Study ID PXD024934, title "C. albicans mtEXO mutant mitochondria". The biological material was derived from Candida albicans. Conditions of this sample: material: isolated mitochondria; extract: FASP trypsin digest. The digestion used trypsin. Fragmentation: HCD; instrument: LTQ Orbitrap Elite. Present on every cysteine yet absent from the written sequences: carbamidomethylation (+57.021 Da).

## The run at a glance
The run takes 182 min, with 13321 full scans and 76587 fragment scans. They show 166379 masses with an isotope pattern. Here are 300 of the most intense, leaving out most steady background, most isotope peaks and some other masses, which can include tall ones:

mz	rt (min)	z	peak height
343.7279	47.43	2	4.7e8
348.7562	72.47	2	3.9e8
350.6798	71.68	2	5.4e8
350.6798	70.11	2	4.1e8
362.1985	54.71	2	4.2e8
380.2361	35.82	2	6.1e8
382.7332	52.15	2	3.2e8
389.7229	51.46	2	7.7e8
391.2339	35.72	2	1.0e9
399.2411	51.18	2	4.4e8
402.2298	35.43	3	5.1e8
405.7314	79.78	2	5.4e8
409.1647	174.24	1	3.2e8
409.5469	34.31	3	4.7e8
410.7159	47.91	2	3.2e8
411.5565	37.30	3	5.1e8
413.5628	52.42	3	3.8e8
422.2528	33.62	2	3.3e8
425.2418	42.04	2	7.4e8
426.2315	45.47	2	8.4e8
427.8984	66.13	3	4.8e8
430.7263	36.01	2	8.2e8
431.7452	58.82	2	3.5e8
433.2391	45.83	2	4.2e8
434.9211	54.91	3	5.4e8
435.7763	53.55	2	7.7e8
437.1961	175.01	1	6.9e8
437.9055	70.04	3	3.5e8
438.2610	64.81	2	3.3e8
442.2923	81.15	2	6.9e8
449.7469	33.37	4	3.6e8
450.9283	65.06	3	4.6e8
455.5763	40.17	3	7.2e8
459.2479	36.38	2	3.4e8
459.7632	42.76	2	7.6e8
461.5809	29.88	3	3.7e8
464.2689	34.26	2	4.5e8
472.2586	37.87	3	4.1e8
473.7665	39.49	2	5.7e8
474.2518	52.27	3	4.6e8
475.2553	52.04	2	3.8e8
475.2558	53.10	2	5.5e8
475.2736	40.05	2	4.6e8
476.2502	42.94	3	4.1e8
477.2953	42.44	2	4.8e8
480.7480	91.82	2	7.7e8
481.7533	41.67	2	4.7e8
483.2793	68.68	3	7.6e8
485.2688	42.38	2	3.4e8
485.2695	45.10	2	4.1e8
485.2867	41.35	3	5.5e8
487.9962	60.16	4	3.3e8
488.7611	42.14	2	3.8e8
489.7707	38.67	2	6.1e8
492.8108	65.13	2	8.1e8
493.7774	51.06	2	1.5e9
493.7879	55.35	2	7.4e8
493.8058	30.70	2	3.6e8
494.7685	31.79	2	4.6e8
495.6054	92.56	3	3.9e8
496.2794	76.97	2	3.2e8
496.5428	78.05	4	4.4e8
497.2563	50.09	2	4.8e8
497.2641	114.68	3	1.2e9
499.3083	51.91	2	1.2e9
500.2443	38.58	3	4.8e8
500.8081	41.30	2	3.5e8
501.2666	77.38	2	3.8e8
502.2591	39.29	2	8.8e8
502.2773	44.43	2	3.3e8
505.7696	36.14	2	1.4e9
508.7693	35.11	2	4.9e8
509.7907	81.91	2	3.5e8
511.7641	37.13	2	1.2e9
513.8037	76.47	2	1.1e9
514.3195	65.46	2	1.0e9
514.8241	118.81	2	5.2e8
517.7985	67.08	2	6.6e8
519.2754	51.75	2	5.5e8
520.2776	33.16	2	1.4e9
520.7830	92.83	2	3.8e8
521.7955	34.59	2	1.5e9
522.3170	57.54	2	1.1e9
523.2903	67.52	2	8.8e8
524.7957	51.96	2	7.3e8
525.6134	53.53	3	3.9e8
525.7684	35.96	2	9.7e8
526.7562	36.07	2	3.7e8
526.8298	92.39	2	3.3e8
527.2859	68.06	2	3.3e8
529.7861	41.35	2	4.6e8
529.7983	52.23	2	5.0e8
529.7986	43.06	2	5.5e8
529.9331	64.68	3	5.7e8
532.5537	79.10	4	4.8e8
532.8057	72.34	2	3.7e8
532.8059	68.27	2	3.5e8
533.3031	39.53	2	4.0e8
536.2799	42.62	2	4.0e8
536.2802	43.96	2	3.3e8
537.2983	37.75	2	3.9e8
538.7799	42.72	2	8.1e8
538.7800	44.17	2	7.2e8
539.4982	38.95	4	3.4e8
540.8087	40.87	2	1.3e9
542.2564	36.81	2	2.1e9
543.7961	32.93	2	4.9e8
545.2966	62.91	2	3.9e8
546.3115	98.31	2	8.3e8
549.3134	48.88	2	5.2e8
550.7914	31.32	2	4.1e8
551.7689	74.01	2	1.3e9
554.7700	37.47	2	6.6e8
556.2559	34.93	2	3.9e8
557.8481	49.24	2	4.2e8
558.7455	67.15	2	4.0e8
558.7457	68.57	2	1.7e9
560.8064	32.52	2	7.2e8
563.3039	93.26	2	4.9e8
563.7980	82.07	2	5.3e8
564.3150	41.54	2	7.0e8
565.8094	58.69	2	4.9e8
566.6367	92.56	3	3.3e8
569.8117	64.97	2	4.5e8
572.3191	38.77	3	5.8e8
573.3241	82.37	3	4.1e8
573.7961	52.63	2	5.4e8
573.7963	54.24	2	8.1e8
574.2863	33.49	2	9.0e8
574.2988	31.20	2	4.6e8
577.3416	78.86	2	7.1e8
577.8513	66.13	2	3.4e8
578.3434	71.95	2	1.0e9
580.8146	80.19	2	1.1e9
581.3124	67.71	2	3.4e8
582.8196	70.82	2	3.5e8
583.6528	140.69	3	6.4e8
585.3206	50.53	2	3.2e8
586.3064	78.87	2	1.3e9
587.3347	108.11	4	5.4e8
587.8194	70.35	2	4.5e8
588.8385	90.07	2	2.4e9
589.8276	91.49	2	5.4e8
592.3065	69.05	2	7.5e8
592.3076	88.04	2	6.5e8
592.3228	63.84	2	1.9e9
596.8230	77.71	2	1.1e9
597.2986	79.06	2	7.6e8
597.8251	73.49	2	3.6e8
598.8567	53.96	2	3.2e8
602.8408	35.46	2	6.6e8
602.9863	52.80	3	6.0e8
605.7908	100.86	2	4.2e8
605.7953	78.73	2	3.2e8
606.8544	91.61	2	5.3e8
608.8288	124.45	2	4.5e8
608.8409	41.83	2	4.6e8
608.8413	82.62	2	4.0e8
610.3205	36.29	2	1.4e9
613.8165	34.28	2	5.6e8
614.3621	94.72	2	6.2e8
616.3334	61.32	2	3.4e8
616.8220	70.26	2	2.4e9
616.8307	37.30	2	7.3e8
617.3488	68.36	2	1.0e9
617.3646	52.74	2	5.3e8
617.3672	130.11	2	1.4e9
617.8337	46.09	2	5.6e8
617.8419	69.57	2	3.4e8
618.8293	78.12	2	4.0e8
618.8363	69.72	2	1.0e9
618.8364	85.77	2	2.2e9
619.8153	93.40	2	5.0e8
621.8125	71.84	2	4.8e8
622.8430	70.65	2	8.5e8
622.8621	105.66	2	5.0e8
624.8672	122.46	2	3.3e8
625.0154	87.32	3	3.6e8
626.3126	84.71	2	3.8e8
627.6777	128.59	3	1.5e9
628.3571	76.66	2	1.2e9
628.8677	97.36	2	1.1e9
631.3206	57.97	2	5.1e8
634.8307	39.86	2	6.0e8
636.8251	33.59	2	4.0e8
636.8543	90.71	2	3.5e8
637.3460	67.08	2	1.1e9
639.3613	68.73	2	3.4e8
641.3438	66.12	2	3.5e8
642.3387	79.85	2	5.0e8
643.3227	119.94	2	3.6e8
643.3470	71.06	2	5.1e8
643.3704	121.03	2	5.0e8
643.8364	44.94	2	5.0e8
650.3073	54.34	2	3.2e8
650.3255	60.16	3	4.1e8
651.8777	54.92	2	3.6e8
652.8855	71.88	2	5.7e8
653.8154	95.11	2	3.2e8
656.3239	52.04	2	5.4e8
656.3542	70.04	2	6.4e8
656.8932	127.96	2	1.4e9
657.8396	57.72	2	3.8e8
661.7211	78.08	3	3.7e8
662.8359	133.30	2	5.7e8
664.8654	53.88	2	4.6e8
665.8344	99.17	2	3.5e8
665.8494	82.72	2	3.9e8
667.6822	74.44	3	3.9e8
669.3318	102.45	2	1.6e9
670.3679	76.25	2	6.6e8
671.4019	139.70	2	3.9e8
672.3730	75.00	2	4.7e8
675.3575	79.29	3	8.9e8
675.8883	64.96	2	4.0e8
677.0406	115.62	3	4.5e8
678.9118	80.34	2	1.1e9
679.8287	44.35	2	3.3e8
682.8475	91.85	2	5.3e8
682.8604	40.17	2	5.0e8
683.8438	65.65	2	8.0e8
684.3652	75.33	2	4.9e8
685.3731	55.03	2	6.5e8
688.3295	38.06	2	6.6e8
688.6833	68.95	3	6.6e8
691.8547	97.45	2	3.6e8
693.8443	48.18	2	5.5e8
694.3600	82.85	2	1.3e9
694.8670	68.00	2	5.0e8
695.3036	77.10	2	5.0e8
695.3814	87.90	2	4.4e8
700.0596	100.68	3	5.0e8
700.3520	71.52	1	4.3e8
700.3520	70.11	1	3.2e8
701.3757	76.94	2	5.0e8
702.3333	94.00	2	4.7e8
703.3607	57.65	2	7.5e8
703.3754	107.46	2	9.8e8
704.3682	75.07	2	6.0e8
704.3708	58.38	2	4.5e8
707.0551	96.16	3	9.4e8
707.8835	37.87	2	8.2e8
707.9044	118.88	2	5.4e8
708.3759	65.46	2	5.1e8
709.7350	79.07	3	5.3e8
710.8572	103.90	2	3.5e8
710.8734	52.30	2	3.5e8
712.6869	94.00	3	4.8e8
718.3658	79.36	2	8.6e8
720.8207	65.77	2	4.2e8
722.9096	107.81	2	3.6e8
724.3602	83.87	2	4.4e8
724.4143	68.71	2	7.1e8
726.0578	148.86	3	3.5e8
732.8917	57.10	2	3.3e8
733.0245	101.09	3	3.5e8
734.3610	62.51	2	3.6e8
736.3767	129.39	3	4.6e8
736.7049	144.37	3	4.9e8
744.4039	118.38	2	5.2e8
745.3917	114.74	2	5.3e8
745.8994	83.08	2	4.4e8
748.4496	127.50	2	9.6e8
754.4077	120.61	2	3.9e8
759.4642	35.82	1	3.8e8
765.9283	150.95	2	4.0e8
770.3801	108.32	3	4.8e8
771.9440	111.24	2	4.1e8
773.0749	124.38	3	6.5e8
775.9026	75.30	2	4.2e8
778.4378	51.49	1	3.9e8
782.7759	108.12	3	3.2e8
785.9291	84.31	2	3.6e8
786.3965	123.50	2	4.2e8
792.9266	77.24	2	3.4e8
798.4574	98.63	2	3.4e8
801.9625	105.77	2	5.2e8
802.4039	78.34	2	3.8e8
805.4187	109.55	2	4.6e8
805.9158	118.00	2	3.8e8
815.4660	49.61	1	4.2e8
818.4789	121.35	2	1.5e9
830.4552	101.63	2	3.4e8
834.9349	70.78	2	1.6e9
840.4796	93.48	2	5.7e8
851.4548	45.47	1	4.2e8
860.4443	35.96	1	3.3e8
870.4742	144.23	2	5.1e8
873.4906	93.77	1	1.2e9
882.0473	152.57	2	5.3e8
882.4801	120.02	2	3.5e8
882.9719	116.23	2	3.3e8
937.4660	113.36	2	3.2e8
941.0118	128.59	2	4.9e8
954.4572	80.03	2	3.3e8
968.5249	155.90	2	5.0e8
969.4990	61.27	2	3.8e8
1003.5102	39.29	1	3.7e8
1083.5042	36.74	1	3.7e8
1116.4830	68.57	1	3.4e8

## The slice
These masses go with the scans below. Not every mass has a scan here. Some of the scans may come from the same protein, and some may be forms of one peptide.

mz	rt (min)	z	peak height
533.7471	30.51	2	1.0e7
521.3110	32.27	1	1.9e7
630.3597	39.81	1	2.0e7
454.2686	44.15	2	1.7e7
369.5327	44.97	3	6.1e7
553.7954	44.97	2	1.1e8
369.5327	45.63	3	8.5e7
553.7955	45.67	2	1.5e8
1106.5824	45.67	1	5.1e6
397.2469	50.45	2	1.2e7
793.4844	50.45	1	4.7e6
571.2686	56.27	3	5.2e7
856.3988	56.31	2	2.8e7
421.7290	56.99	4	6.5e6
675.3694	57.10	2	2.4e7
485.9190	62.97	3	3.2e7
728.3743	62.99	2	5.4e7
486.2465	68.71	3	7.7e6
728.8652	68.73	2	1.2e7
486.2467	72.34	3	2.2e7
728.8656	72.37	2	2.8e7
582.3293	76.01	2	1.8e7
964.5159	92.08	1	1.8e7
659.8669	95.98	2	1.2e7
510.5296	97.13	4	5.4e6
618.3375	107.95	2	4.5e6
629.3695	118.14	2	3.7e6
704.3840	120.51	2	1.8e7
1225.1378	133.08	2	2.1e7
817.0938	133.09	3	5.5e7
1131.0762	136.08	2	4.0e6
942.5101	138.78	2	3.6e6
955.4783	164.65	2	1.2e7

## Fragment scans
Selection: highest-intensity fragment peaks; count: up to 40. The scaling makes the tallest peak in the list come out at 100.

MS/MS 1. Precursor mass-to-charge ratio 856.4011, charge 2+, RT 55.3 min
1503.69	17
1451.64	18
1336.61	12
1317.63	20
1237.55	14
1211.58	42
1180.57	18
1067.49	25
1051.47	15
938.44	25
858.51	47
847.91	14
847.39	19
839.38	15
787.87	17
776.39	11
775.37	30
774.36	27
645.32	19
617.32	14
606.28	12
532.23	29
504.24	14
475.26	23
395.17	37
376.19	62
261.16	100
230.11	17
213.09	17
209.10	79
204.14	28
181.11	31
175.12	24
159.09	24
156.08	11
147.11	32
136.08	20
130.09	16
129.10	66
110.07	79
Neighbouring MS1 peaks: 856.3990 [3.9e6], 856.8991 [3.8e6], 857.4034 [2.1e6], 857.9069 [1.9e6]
Peak annotations: 110.07 [H immonium]; 129.10 [y1-H2O]; 130.09 [y1-NH3]; 136.08 [Y immonium]; 147.11 [y1]; 159.09 [W immonium]; 181.11 [a2]; 204.14 [y2]; 209.10 [b2]; 261.16 [y3]; 376.19 [y4]; 395.17 [b4]; 475.26 [y5]; 532.23 [b5]; 617.32 [a6]; 645.32 [b6]; 774.36 [b7]; 775.37 [y8]; 787.87 [y15 2+]; 847.39 [precursor-H2O 2+]; 938.44 [y9]; 1051.47 [b10]; 1067.49 [y10]; 1180.57 [y11]; 1237.55 [b11]; 1317.63 [y12]; 1336.61 [b12]; 1451.64 [b13]; 1503.69 [y14]
First choice: HAGEHLEYGGWVDGGK (confident, 99%)

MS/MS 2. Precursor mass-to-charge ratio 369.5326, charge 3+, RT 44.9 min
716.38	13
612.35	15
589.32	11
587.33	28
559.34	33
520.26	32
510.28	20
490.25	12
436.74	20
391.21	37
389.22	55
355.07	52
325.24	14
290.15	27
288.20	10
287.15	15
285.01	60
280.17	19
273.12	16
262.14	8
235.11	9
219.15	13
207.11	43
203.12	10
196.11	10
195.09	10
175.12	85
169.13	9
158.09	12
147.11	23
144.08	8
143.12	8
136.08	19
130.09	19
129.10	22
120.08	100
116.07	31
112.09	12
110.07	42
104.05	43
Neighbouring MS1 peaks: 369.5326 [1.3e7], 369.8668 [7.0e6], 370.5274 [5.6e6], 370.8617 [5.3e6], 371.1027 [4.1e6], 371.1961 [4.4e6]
Peak annotations: 104.05 [M immonium]; 112.09 [R-NH3 immonium]; 120.08 [F immonium]; 158.09 [y1-NH3]; 175.12 [y1]; 196.11 [b3 2+]; 207.11 [a2]; 235.11 [b2]; 273.12 [y2-NH3]; 290.15 [y2]; 389.22 [y3]; 391.21 [b3]; 436.74 [y7 2+]; 510.28 [y8 2+]; 520.26 [y4]; 559.34 [a5]; 587.33 [b5]; 716.38 [y6]
First choice: SFRPVMVDR (confident, 99%)

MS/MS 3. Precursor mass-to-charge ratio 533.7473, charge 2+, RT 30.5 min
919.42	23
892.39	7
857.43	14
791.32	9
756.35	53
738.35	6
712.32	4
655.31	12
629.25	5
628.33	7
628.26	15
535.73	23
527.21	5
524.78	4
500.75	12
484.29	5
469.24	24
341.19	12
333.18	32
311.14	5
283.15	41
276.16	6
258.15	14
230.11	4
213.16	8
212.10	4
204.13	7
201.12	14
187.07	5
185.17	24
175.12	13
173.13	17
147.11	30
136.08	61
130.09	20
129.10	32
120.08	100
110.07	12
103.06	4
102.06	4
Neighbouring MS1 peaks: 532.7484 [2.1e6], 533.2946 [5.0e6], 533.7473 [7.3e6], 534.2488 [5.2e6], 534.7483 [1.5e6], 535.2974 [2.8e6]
Peak annotations: none made
First choice: not identified

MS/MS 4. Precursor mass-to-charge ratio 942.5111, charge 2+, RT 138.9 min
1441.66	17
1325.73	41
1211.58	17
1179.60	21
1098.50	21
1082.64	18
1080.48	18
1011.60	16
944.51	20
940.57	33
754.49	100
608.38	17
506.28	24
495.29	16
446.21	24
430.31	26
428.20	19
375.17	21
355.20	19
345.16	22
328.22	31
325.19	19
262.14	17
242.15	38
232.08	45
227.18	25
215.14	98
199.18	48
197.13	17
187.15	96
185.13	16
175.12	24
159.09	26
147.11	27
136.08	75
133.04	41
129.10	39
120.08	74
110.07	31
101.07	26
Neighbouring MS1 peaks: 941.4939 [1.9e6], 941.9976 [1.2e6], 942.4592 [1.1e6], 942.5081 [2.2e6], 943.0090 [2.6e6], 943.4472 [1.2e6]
Peak annotations: 101.07 [Q immonium]; 129.10 [y1-H2O]; 133.04 [C(cam) immonium]; 147.11 [y1]; 159.09 [W immonium]; 185.13 [internal AL]; 187.15 [a2]; 197.13 [b2-H2O]; 199.18 [internal LI-CO]; 215.14 [b2]; 227.18 [internal LI]; 232.08 [internal CA]; 242.15 [internal ALG]; 325.19 [internal PVQ]; 345.16 [internal ICA]; 375.17 [b3]; 428.20 [b4-H2O]; 430.31 [y4]; 446.21 [b4]; 495.29 [internal PVQGL]; 608.38 [internal PVQGLI]; 754.49 [y7]; 940.57 [y8]; 1011.60 [y9]; 1082.64 [y10]; 1325.73 [y13]
First choice: TICALGDAAAWPVQGLIK (confident, 99%)

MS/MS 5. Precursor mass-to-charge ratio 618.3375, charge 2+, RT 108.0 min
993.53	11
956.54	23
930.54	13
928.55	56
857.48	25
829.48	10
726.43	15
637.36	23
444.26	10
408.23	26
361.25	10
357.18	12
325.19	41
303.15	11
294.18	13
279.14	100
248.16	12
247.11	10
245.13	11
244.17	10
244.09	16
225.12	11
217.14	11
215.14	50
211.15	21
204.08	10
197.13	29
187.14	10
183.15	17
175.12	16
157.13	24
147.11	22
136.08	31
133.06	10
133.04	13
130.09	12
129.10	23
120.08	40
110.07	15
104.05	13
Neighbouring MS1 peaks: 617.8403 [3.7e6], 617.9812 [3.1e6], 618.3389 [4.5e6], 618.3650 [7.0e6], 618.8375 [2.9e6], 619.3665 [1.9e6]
Peak annotations: 120.08 [F immonium]; 129.10 [y1-H2O]; 130.09 [y1-NH3]; 147.11 [y1]; 215.14 [a2]; 225.12 [b2-H2O]; 248.16 [y2]; 357.18 [internal IDQ]; 361.25 [y3]; 637.36 [y5]; 993.53 [y8]
First choice: EIDQIFELTK (fairly confident, 90%)

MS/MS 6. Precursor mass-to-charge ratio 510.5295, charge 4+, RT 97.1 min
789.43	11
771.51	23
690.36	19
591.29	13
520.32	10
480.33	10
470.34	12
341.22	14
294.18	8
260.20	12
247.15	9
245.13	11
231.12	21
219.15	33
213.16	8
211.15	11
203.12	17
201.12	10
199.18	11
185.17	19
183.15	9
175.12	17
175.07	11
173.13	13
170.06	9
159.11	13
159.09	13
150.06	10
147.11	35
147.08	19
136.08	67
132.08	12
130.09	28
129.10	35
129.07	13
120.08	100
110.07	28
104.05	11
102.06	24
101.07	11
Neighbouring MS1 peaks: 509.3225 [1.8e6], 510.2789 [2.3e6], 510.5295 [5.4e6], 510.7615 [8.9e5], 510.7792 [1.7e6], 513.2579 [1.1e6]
Peak annotations: 102.06 [E immonium]; 110.07 [H immonium]; 129.10 [y1-H2O]; 130.09 [y1-NH3]; 147.08 [a2]; 147.11 [y1]; 175.07 [b2]; 260.20 [y2]
First choice: SSVINHELIEEERELLK isolated at M+1 (tentative, 60%)

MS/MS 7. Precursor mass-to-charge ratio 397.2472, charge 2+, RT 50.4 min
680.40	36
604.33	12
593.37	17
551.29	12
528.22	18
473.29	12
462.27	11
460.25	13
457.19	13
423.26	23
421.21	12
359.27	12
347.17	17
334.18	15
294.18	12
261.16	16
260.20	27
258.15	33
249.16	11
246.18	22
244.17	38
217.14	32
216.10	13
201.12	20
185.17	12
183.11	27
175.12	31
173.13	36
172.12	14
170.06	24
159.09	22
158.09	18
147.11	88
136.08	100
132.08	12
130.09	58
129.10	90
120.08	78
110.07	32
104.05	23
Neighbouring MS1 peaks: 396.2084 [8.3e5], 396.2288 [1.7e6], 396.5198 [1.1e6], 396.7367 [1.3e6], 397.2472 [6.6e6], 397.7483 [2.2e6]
Peak annotations: 129.10 [y1-H2O]; 130.09 [y1-NH3]; 136.08 [Y immonium]; 147.11 [y1]; 173.13 [a2]; 183.11 [b2-H2O]; 201.12 [b2]; 244.17 [a3]; 258.15 [internal SAV]; 260.20 [y2]; 334.18 [internal AVY]; 421.21 [internal SAVY]; 423.26 [y3]; 593.37 [y5]; 680.40 [y6]
First choice: LSAVYLK (confident, 99%)

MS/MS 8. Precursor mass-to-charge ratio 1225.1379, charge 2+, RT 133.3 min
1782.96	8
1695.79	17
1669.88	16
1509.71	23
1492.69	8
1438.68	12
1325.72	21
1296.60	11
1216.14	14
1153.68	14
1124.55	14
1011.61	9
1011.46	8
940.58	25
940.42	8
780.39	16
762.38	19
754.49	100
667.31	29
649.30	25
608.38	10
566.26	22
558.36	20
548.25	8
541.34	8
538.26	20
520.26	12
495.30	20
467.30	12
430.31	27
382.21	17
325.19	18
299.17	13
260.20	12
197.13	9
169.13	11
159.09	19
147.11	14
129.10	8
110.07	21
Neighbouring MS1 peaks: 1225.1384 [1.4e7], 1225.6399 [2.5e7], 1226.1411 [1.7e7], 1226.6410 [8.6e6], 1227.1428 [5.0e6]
Compared with scan 4, the neutral mass is about 565.25 Da heavier. Shared peaks include that scan's y1, y4, y7, y8, y9 and y13. Shifted by that mass: scan 4's b2 to 780.39 (b7 here), b3 to 940.42 (b8 here), b4 to 1011.46 (b9 here).
Peak annotations: 110.07 [H immonium]; 129.10 [y1-H2O]; 147.11 [y1]; 159.09 [W immonium]; 169.13 [internal PV-CO]; 197.13 [internal PV]; 260.20 [y2]; 299.17 [internal QGL]; 325.19 [internal PVQ]; 382.21 [internal PVQG]; 430.31 [y4]; 495.30 [internal PVQGL]; 538.26 [a5]; 541.34 [y5-NH3]; 548.25 [b5-H2O]; 558.36 [y5]; 566.26 [b5]; 608.38 [internal PVQGLI]; 649.30 [b6-H2O]; 667.31 [b6]; 754.49 [y7]; 762.38 [b7-H2O]; 780.39 [b7]; 940.42 [b8]; 940.58 [y8]; 1011.46 [b9]; 1011.61 [y9]; 1124.55 [b10]; 1153.68 [y11]; 1216.14 [precursor-H2O 2+]; 1296.60 [b12]; 1325.72 [y13]; 1438.68 [b14]; 1509.71 [b15]; 1669.88 [y16]; 1695.79 [b16]; 1782.96 [y17]
First choice: EIEGHTICALGDAAAWPVQGLIK (confident, 99%)

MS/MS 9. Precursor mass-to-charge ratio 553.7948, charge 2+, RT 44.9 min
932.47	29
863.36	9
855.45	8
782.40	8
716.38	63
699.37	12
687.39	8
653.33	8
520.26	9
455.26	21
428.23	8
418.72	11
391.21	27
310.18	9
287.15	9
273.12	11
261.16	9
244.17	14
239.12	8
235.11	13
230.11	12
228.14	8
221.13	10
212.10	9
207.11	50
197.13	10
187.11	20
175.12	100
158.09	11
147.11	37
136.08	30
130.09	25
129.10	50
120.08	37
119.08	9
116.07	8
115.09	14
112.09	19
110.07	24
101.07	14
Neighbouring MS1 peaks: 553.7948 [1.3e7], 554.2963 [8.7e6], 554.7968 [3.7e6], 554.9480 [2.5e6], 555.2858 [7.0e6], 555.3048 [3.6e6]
The same neutral mass as scan 2, at another charge and at about the same time. The peaks in common include that scan's b2, b3, y1, y4 and y6.
Peak annotations: 112.09 [R-NH3 immonium]; 120.08 [F immonium]; 158.09 [y1-NH3]; 175.12 [y1]; 197.13 [internal PV]; 207.11 [a2]; 235.11 [b2]; 273.12 [y2-NH3]; 391.21 [b3]; 428.23 [y7-NH3 2+]; 520.26 [y4]; 716.38 [y6]; 855.45 [y7-NH3]; 932.47 [b8]
First choice: SFRPVMVDR (confident, 99%)

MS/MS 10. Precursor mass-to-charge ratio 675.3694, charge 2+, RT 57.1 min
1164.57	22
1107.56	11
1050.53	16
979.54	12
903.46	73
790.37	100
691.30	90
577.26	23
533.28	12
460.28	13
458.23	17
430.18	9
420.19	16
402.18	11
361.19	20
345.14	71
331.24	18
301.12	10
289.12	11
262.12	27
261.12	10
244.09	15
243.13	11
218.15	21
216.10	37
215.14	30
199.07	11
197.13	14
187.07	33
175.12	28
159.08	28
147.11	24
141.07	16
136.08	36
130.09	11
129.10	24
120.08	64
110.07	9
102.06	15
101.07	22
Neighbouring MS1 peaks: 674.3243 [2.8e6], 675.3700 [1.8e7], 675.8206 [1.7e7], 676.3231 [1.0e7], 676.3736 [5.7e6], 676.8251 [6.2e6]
Peak annotations: 101.07 [Q immonium]; 102.06 [a1]; 129.10 [y1-H2O]; 130.09 [y1-NH3]; 147.11 [y1]; 215.14 [a2]; 243.13 [b2]; 458.23 [b4]; 979.54 [y9]
First choice: EIQSTTSTIELK (fairly confident, 90%)

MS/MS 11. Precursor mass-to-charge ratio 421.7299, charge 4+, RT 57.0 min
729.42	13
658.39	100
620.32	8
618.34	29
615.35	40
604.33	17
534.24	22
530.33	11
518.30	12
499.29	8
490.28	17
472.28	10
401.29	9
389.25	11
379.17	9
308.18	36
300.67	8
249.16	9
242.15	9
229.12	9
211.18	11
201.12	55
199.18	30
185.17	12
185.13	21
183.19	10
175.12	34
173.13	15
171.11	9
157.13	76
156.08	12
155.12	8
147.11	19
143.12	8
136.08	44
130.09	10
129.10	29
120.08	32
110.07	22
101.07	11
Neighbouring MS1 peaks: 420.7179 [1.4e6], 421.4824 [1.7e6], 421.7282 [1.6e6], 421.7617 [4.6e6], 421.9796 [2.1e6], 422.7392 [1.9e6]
Peak annotations: 120.08 [F immonium]; 129.10 [y1-H2O]; 130.09 [y1-NH3]; 147.11 [y1]; 472.28 [y4-H2O]; 490.28 [y4]; 620.32 [y5-NH3]
First choice: IKESLDVFDFELTK (doubtful, 25%); else VKN(deam)GVVIDNPLPSGHH (doubtful, 15%)
More than one peptide fits the precursor and some of the fragments.

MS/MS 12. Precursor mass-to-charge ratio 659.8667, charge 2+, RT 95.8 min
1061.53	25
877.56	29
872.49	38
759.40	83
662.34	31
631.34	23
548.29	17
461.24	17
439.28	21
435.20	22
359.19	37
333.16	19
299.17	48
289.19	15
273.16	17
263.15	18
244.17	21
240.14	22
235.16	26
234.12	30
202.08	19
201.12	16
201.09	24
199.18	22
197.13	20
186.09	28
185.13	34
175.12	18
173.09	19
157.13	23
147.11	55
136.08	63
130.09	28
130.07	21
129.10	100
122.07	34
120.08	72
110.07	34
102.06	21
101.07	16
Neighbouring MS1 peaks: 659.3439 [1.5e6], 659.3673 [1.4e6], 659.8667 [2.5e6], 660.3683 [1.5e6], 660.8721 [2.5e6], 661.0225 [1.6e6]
Peak annotations: 120.08 [F immonium]; 129.10 [y1-H2O]; 130.09 [y1-NH3]; 147.11 [y1]; 157.13 [a2]; 185.13 [b2]; 186.09 [internal GAG]; 201.12 [y2-NH3]; 289.19 [y3]; 299.17 [b3]; 333.16 [internal ANF]; 461.24 [y5]; 631.34 [y7]; 759.40 [y9]; 872.49 [y10]
First choice: IANFLGAGLGDAAK isolated at M+1 (confident, 99%)

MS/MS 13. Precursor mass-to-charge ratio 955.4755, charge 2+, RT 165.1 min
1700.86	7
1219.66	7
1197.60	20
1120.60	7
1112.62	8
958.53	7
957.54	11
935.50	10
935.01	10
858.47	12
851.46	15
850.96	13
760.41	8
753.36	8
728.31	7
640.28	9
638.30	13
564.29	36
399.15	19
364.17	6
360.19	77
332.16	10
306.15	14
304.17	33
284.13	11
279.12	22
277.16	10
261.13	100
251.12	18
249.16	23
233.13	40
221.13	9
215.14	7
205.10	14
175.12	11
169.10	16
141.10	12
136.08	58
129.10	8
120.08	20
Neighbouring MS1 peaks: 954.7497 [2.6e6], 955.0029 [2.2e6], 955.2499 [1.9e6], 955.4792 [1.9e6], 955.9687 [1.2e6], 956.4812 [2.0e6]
Peak annotations: 120.08 [F immonium]; 129.10 [y1-H2O]; 136.08 [Y immonium]; 249.16 [a2]; 277.16 [b2]; 306.15 [internal TFG]; 332.16 [internal PAY]; 360.19 [b3-H2O]; 364.17 [y3]; 564.29 [b5-H2O]; 640.28 [y5]; 753.36 [y6]; 1197.60 [y10]
First choice: YLTFGMPAYILFECGK (fairly confident, 90%)

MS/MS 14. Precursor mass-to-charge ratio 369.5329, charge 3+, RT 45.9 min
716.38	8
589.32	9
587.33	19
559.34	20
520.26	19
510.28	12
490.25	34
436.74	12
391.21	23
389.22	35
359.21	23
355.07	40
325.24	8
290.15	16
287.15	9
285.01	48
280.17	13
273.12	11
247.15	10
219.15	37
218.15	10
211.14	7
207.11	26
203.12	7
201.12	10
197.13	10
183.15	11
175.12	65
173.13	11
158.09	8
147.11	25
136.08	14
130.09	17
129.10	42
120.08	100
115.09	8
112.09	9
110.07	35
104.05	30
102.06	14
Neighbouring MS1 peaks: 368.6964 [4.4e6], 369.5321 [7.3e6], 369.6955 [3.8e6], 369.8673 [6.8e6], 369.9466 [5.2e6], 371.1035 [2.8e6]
The same precursor as scan 2. The peaks in common include that scan's b5, y1, y2, y3, y4, y6, y7 2+ and y8 2+.
Peak annotations: 104.05 [M immonium]; 112.09 [R-NH3 immonium]; 120.08 [F immonium]; 158.09 [y1-NH3]; 175.12 [y1]; 197.13 [internal PV]; 207.11 [a2]; 273.12 [y2-NH3]; 290.15 [y2]; 389.22 [y3]; 391.21 [b3]; 436.74 [y7 2+]; 510.28 [y8 2+]; 520.26 [y4]; 559.34 [a5]; 587.33 [b5]; 716.38 [y6]
First choice: SFRPVMVDR (confident, 99%)

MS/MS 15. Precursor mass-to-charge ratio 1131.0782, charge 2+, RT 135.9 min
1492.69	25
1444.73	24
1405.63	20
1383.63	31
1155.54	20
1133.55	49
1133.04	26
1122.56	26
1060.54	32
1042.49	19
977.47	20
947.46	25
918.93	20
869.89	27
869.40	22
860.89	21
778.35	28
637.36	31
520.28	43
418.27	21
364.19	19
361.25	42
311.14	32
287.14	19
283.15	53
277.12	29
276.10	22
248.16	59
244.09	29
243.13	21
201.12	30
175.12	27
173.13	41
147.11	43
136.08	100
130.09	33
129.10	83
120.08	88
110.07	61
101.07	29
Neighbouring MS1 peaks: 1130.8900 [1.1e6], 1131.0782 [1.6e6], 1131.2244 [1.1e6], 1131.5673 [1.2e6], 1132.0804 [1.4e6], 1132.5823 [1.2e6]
Compared with scan 5, the neutral mass is about 1025.48 Da heavier. Shared peaks include scan 5's y1, y2, y3 and y5.
Peak annotations: 101.07 [Q immonium]; 120.08 [F immonium]; 129.10 [y1-H2O]; 130.09 [y1-NH3]; 136.08 [Y immonium]; 147.11 [y1]; 243.13 [internal EI]; 244.09 [internal DQ]; 248.16 [y2]; 277.12 [internal FE]; 283.15 [a2]; 287.14 [internal TGQ]; 311.14 [b2]; 361.25 [y3]; 637.36 [y5]; 1122.56 [precursor-NH3 2+]; 1155.54 [b10]
First choice: FYTGQATEKEIDQIFELTK (fairly confident, 90%)

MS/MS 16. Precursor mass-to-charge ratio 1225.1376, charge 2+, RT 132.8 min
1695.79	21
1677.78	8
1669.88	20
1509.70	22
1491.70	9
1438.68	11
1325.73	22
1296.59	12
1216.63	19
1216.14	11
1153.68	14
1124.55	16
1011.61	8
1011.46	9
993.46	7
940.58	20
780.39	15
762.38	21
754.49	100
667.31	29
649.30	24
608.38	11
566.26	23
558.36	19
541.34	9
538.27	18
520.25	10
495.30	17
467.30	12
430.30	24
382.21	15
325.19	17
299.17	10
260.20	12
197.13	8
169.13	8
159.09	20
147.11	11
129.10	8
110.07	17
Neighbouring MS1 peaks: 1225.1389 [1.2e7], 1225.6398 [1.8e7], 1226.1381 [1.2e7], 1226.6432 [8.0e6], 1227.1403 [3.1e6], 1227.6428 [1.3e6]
The same precursor as scan 8. Shared peaks include that scan's y2, y4, y5, y7, y9, y11, y13 and y16.
Peak annotations: 110.07 [H immonium]; 129.10 [y1-H2O]; 147.11 [y1]; 159.09 [W immonium]; 169.13 [internal PV-CO]; 197.13 [internal PV]; 260.20 [y2]; 299.17 [internal QGL]; 325.19 [internal PVQ]; 382.21 [internal PVQG]; 430.30 [y4]; 495.30 [internal PVQGL]; 538.27 [a5]; 541.34 [y5-NH3]; 558.36 [y5]; 566.26 [b5]; 608.38 [internal PVQGLI]; 649.30 [b6-H2O]; 667.31 [b6]; 754.49 [y7]; 762.38 [b7-H2O]; 780.39 [b7]; 993.46 [b9-H2O]; 1011.46 [b9]; 1011.61 [y9]; 1124.55 [b10]; 1153.68 [y11]; 1216.14 [precursor-H2O 2+]; 1216.63 [precursor-NH3 2+]; 1296.59 [b12]; 1325.73 [y13]; 1438.68 [b14]; 1491.70 [b15-H2O]; 1509.70 [b15]; 1669.88 [y16]; 1677.78 [b16-H2O]; 1695.79 [b16]
First choice: EIEGHTICALGDAAAWPVQGLIK (confident, 99%)

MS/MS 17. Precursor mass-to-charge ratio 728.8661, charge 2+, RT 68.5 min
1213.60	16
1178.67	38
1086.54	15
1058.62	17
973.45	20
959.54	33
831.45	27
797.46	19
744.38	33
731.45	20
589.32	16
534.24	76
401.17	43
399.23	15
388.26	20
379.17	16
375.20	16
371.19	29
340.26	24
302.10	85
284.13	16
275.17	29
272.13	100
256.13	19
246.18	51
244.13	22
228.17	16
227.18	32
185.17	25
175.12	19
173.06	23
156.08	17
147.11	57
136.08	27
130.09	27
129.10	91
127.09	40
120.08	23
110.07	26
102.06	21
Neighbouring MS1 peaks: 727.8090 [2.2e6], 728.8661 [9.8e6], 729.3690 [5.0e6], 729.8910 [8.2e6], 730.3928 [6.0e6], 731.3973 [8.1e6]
Peak annotations: 110.07 [H immonium]; 156.08 [y1]; 173.06 [b2]; 244.13 [a3]; 272.13 [b3]; 371.19 [b4]; 379.17 [internal PSGH]; 534.24 [y5]; 744.38 [y7]; 973.45 [y9]; 1086.54 [y10]
First choice: N(deam)GVVIDNPLPSGHH (confident, 98%)

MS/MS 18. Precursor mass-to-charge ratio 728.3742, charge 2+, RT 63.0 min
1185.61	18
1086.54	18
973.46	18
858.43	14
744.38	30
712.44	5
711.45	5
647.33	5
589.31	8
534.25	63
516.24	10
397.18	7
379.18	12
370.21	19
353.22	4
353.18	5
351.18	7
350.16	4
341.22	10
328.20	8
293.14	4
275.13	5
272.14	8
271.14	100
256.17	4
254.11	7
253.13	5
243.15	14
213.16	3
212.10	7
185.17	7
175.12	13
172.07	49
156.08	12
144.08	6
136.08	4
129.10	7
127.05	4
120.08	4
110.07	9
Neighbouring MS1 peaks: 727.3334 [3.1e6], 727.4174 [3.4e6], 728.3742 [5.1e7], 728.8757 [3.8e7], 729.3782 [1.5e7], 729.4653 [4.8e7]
Against scan 17, this peptide measures about 0.98 Da lighter. The peaks in common include scan 17's y1, y5, y7, y9 and y10. Moved by the same mass: scan 17's b2 to 172.07, b3 to 271.14, b4 to 370.21.
Peak annotations: 110.07 [H immonium]; 144.08 [a2]; 156.08 [y1]; 172.07 [b2]; 185.17 [internal VI-CO]; 212.10 [internal NP]; 213.16 [internal VI]; 243.15 [a3]; 253.13 [b3-H2O]; 254.11 [b3-NH3]; 256.17 [internal GVV]; 271.14 [b3]; 275.13 [y2-H2O]; 293.14 [y2]; 350.16 [y3]; 353.18 [b4-NH3]; 370.21 [b4]; 379.18 [internal PSGH]; 516.24 [y5-H2O]; 534.25 [y5]; 589.31 [internal PLPSGH]; 647.33 [y6]; 744.38 [y7]; 858.43 [y8]; 973.46 [y9]; 1086.54 [y10]; 1185.61 [y11]
First choice: NGVVIDNPLPSGHH (confident, 99%)

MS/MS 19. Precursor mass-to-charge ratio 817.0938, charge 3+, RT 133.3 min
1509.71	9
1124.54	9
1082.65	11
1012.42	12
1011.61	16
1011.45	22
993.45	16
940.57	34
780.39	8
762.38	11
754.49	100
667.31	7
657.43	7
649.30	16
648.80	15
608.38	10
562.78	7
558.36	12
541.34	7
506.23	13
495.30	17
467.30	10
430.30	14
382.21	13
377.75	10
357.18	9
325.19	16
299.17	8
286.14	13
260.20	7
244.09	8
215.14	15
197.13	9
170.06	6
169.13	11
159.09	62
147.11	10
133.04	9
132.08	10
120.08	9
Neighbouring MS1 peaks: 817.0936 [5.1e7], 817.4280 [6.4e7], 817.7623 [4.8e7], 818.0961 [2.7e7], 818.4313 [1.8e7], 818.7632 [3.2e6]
The same neutral mass as scan 16, at another charge and at about the same time. Shared peaks include that scan's b10, b15, y1, y2, y4, y5, y7 and y9.
Peak annotations: 133.04 [C(cam) immonium]; 147.11 [y1]; 159.09 [W immonium]; 169.13 [internal PV-CO]; 197.13 [internal PV]; 215.14 [a2]; 244.09 [internal GDA]; 260.20 [y2]; 286.14 [internal LGD]; 299.17 [internal QGL]; 325.19 [internal PVQ]; 357.18 [internal ALGD]; 377.75 [y7 2+]; 382.21 [internal PVQG]; 430.30 [y4]; 495.30 [internal PVQGL]; 506.23 [b9 2+]; 541.34 [y5-NH3]; 558.36 [y5]; 562.78 [b10 2+]; 608.38 [internal PVQGLI]; 648.80 [b12 2+]; 649.30 [b6-H2O]; 657.43 [y6]; 667.31 [b6]; 754.49 [y7]; 762.38 [b7-H2O]; 780.39 [b7]; 940.57 [y8]; 993.45 [b9-H2O]; 1011.45 [b9]; 1011.61 [y9]; 1082.65 [y10]; 1124.54 [b10]; 1509.71 [b15]
First choice: EIEGHTICALGDAAAWPVQGLIK (confident, 99%)

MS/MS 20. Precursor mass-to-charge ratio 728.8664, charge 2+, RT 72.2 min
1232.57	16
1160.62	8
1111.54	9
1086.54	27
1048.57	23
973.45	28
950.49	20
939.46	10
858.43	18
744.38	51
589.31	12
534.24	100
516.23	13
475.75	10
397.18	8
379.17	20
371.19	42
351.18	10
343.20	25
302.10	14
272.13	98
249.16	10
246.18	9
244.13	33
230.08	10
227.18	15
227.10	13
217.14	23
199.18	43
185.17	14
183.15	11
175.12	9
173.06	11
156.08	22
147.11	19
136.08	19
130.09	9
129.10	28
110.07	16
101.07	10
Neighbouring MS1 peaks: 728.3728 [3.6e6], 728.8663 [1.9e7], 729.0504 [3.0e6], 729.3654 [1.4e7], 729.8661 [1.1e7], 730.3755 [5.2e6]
Same precursor as scan 17, but 4 min later. Shared peaks include that scan's b2, b3, b4, y1, y5, y7, y9 and y10.
Peak annotations: 110.07 [H immonium]; 156.08 [y1]; 173.06 [b2]; 230.08 [internal DN]; 244.13 [a3]; 272.13 [b3]; 343.20 [a4]; 371.19 [b4]; 379.17 [internal PSGH]; 516.23 [y5-H2O]; 534.24 [y5]; 589.31 [internal PLPSGH]; 744.38 [y7]; 858.43 [y8]; 973.45 [y9]; 1086.54 [y10]
First choice: N(deam)GVVIDNPLPSGHH (confident, 98%)

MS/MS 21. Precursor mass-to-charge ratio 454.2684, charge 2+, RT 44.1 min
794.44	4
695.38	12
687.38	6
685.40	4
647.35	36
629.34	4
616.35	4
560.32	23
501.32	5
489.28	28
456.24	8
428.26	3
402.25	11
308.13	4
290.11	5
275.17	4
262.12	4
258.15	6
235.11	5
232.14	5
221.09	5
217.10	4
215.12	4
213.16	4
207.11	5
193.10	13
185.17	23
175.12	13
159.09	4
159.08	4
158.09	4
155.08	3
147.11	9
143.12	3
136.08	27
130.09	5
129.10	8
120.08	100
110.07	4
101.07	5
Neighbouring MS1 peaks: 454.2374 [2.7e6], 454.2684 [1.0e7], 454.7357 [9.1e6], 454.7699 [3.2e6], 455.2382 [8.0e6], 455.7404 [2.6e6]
Peak annotations: 101.07 [Q immonium]; 129.10 [y1-H2O]; 130.09 [y1-NH3]; 136.08 [Y immonium]; 147.11 [y1]; 185.17 [a2]; 213.16 [b2]; 258.15 [y2-NH3]; 275.17 [y2]; 290.11 [internal GSY-H2O]; 308.13 [internal GSY]; 695.38 [y6]; 794.44 [y7]
First choice: LVGSYLQK (leaning, 70%)

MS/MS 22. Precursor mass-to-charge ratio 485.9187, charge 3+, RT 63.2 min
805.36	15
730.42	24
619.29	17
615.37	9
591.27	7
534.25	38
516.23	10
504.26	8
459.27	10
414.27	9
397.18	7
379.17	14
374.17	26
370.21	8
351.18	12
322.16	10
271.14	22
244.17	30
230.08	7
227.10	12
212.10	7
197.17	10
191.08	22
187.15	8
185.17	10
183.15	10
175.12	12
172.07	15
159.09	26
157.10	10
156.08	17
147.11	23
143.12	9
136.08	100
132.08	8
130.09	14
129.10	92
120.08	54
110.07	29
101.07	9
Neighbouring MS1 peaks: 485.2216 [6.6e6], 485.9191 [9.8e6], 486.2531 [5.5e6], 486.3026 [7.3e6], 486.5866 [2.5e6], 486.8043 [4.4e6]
The same neutral mass as scan 18, at another charge and at about the same time. Shared peaks include that scan's b2, b3, b4, y1 and y5.
Peak annotations: 110.07 [H immonium]; 156.08 [y1]; 172.07 [b2]; 271.14 [b3]; 370.21 [b4]; 516.23 [y5-H2O]; 534.25 [y5]
First choice: NGVVIDNPLPSGHH (fairly confident, 90%)

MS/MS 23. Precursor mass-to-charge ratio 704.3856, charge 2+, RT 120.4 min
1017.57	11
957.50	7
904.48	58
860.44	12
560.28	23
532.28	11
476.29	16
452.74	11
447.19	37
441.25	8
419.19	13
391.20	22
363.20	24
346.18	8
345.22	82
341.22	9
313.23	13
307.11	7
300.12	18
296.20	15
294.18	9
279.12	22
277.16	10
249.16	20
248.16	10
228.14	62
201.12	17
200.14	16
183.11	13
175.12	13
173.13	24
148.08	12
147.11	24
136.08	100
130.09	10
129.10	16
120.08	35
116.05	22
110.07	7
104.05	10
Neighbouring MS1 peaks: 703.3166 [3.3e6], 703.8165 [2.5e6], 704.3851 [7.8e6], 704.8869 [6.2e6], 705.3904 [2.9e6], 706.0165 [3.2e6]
Peak annotations: 120.08 [F immonium]; 129.10 [y1-H2O]; 130.09 [y1-NH3]; 136.08 [Y immonium]; 147.11 [y1]; 200.14 [a3]; 228.14 [b3]; 248.16 [y2]; 249.16 [internal LY-CO]; 277.16 [internal LY]; 300.12 [internal PSD]; 345.22 [y3]; 363.20 [a4]; 391.20 [b4]; 447.19 [internal PSDF]; 452.74 [y8 2+]; 560.28 [internal PSDFI]; 904.48 [y8]; 1017.57 [y9]
First choice: GGLYLPSDFIPTK (confident, 99%)

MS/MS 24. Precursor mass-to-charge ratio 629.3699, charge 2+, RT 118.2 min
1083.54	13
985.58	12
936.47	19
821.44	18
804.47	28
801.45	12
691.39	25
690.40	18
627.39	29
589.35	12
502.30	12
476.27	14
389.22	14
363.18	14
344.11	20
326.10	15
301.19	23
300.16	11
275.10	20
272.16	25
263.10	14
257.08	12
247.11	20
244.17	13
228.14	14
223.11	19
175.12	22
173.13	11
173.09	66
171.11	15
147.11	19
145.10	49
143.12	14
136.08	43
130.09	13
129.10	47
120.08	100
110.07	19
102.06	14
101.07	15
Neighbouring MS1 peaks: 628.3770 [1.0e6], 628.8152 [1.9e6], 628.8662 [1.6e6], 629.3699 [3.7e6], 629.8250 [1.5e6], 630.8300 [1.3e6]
Peak annotations: none made
First choice: not identified
Some peaks fit a peptide that may have been co-isolated: ATFDMTLIGMR (2+), giving 173.09 [b2]; 175.12 [y1]; 363.18 [y3]; 476.27 [y4]; 690.40 [y6]; 821.44 [y7]; 936.47 [y8]

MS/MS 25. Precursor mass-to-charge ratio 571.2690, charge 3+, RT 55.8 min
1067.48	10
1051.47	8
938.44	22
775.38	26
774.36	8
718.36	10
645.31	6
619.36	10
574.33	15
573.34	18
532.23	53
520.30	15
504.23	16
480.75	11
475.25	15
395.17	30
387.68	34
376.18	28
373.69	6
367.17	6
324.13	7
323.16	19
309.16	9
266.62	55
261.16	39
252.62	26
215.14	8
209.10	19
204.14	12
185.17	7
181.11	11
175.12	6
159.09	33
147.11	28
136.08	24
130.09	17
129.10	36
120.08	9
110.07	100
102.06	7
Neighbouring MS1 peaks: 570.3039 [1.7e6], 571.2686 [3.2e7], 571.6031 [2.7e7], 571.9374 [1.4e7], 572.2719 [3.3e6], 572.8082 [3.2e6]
Same neutral mass as scan 1, at another charge and at about the same time. Recurring here: scan 1's y1, y2, y3, y4, y5, y8, y9 and y10.
Peak annotations: 102.06 [E immonium]; 110.07 [H immonium]; 129.10 [y1-H2O]; 130.09 [y1-NH3]; 136.08 [Y immonium]; 147.11 [y1]; 159.09 [W immonium]; 181.11 [a2]; 204.14 [y2]; 209.10 [b2]; 261.16 [y3]; 266.62 [b5 2+]; 323.16 [b6 2+]; 324.13 [internal GEH]; 367.17 [a4]; 376.18 [y4]; 387.68 [b7 2+]; 395.17 [b4]; 475.25 [y5]; 504.23 [a5]; 532.23 [b5]; 645.31 [b6]; 718.36 [y7]; 774.36 [b7]; 775.38 [y8]; 938.44 [y9]; 1051.47 [b10]; 1067.48 [y10]
First choice: HAGEHLEYGGWVDGGK (confident, 99%)

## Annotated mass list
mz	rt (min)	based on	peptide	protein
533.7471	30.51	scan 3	no label	-
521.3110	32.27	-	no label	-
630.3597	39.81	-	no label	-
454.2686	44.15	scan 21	LVGSYLQK (uncertain)	Ethionine resistance-conferring protein 1 (Q59R29), if the peptide is right
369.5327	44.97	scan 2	SFRPVMVDR	NDH51
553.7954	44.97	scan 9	SFRPVMVDR	NDH51
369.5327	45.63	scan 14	SFRPVMVDR	NDH51
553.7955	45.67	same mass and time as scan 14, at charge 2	SFRPVMVDR	NDH51
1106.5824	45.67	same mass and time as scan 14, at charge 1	SFRPVMVDR	NDH51
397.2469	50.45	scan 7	LSAVYLK	Ethionine resistance-conferring protein 1 (Q59R29)
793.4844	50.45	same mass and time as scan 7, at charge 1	LSAVYLK	Ethionine resistance-conferring protein 1 (Q59R29)
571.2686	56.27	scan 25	HAGEHLEYGGWVDGGK	NDH51
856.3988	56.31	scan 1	HAGEHLEYGGWVDGGK	NDH51
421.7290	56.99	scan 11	IKESLDVFDFELTK (only a guess)	-
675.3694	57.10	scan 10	EIQSTTSTIELK	Ethionine resistance-conferring protein 1 (Q59R29)
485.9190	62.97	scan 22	NGVVIDNPLPSGHH	NDH51
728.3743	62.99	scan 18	NGVVIDNPLPSGHH	NDH51
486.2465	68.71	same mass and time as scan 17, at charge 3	N(deam)GVVIDNPLPSGHH	NDH51
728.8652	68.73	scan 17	N(deam)GVVIDNPLPSGHH	NDH51
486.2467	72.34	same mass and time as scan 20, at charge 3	N(deam)GVVIDNPLPSGHH	NDH51
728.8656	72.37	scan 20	N(deam)GVVIDNPLPSGHH	NDH51
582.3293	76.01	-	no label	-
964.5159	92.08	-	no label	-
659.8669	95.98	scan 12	IANFLGAGLGDAAK isolated at M+1	Ethionine resistance-conferring protein 1 (Q59R29)
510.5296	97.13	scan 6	SSVINHELIEEERELLK isolated at M+1 (uncertain)	Ethionine resistance-conferring protein 1 (Q59R29), if the peptide is right
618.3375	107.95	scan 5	EIDQIFELTK	NDH51
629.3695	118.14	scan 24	no label	-
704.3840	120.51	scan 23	GGLYLPSDFIPTK	Ethionine resistance-conferring protein 1 (Q59R29)
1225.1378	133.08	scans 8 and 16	EIEGHTICALGDAAAWPVQGLIK	NDH51
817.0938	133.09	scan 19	EIEGHTICALGDAAAWPVQGLIK	NDH51
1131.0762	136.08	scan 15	FYTGQATEKEIDQIFELTK	NDH51
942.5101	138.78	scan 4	TICALGDAAAWPVQGLIK	NDH51
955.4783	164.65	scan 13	YLTFGMPAYILFECGK	Ethionine resistance-conferring protein 1 (Q59R29)

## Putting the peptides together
- Scans 1, 2, 4, 5, 8, 9, 14, 15, 16, 17, 18, 19, 20, 22 and 25: 7 peptides of NADH dehydrogenase [ubiquinone] flavoprotein 1, mitochondrial (NDH51, Q59TD5). These scans cover residues 401-451, 459-474 and 477-490 of its 490 residues.
- Scans 7, 10, 12, 13 and 23: 5 peptides of Ethionine resistance-conferring protein 1 (CAALFM_C703590CA, Q59R29). These scans cover residues 31-43, 151-162, 280-302 and 455-468 of its 619 residues. Scans 6 and 21 may belong here too.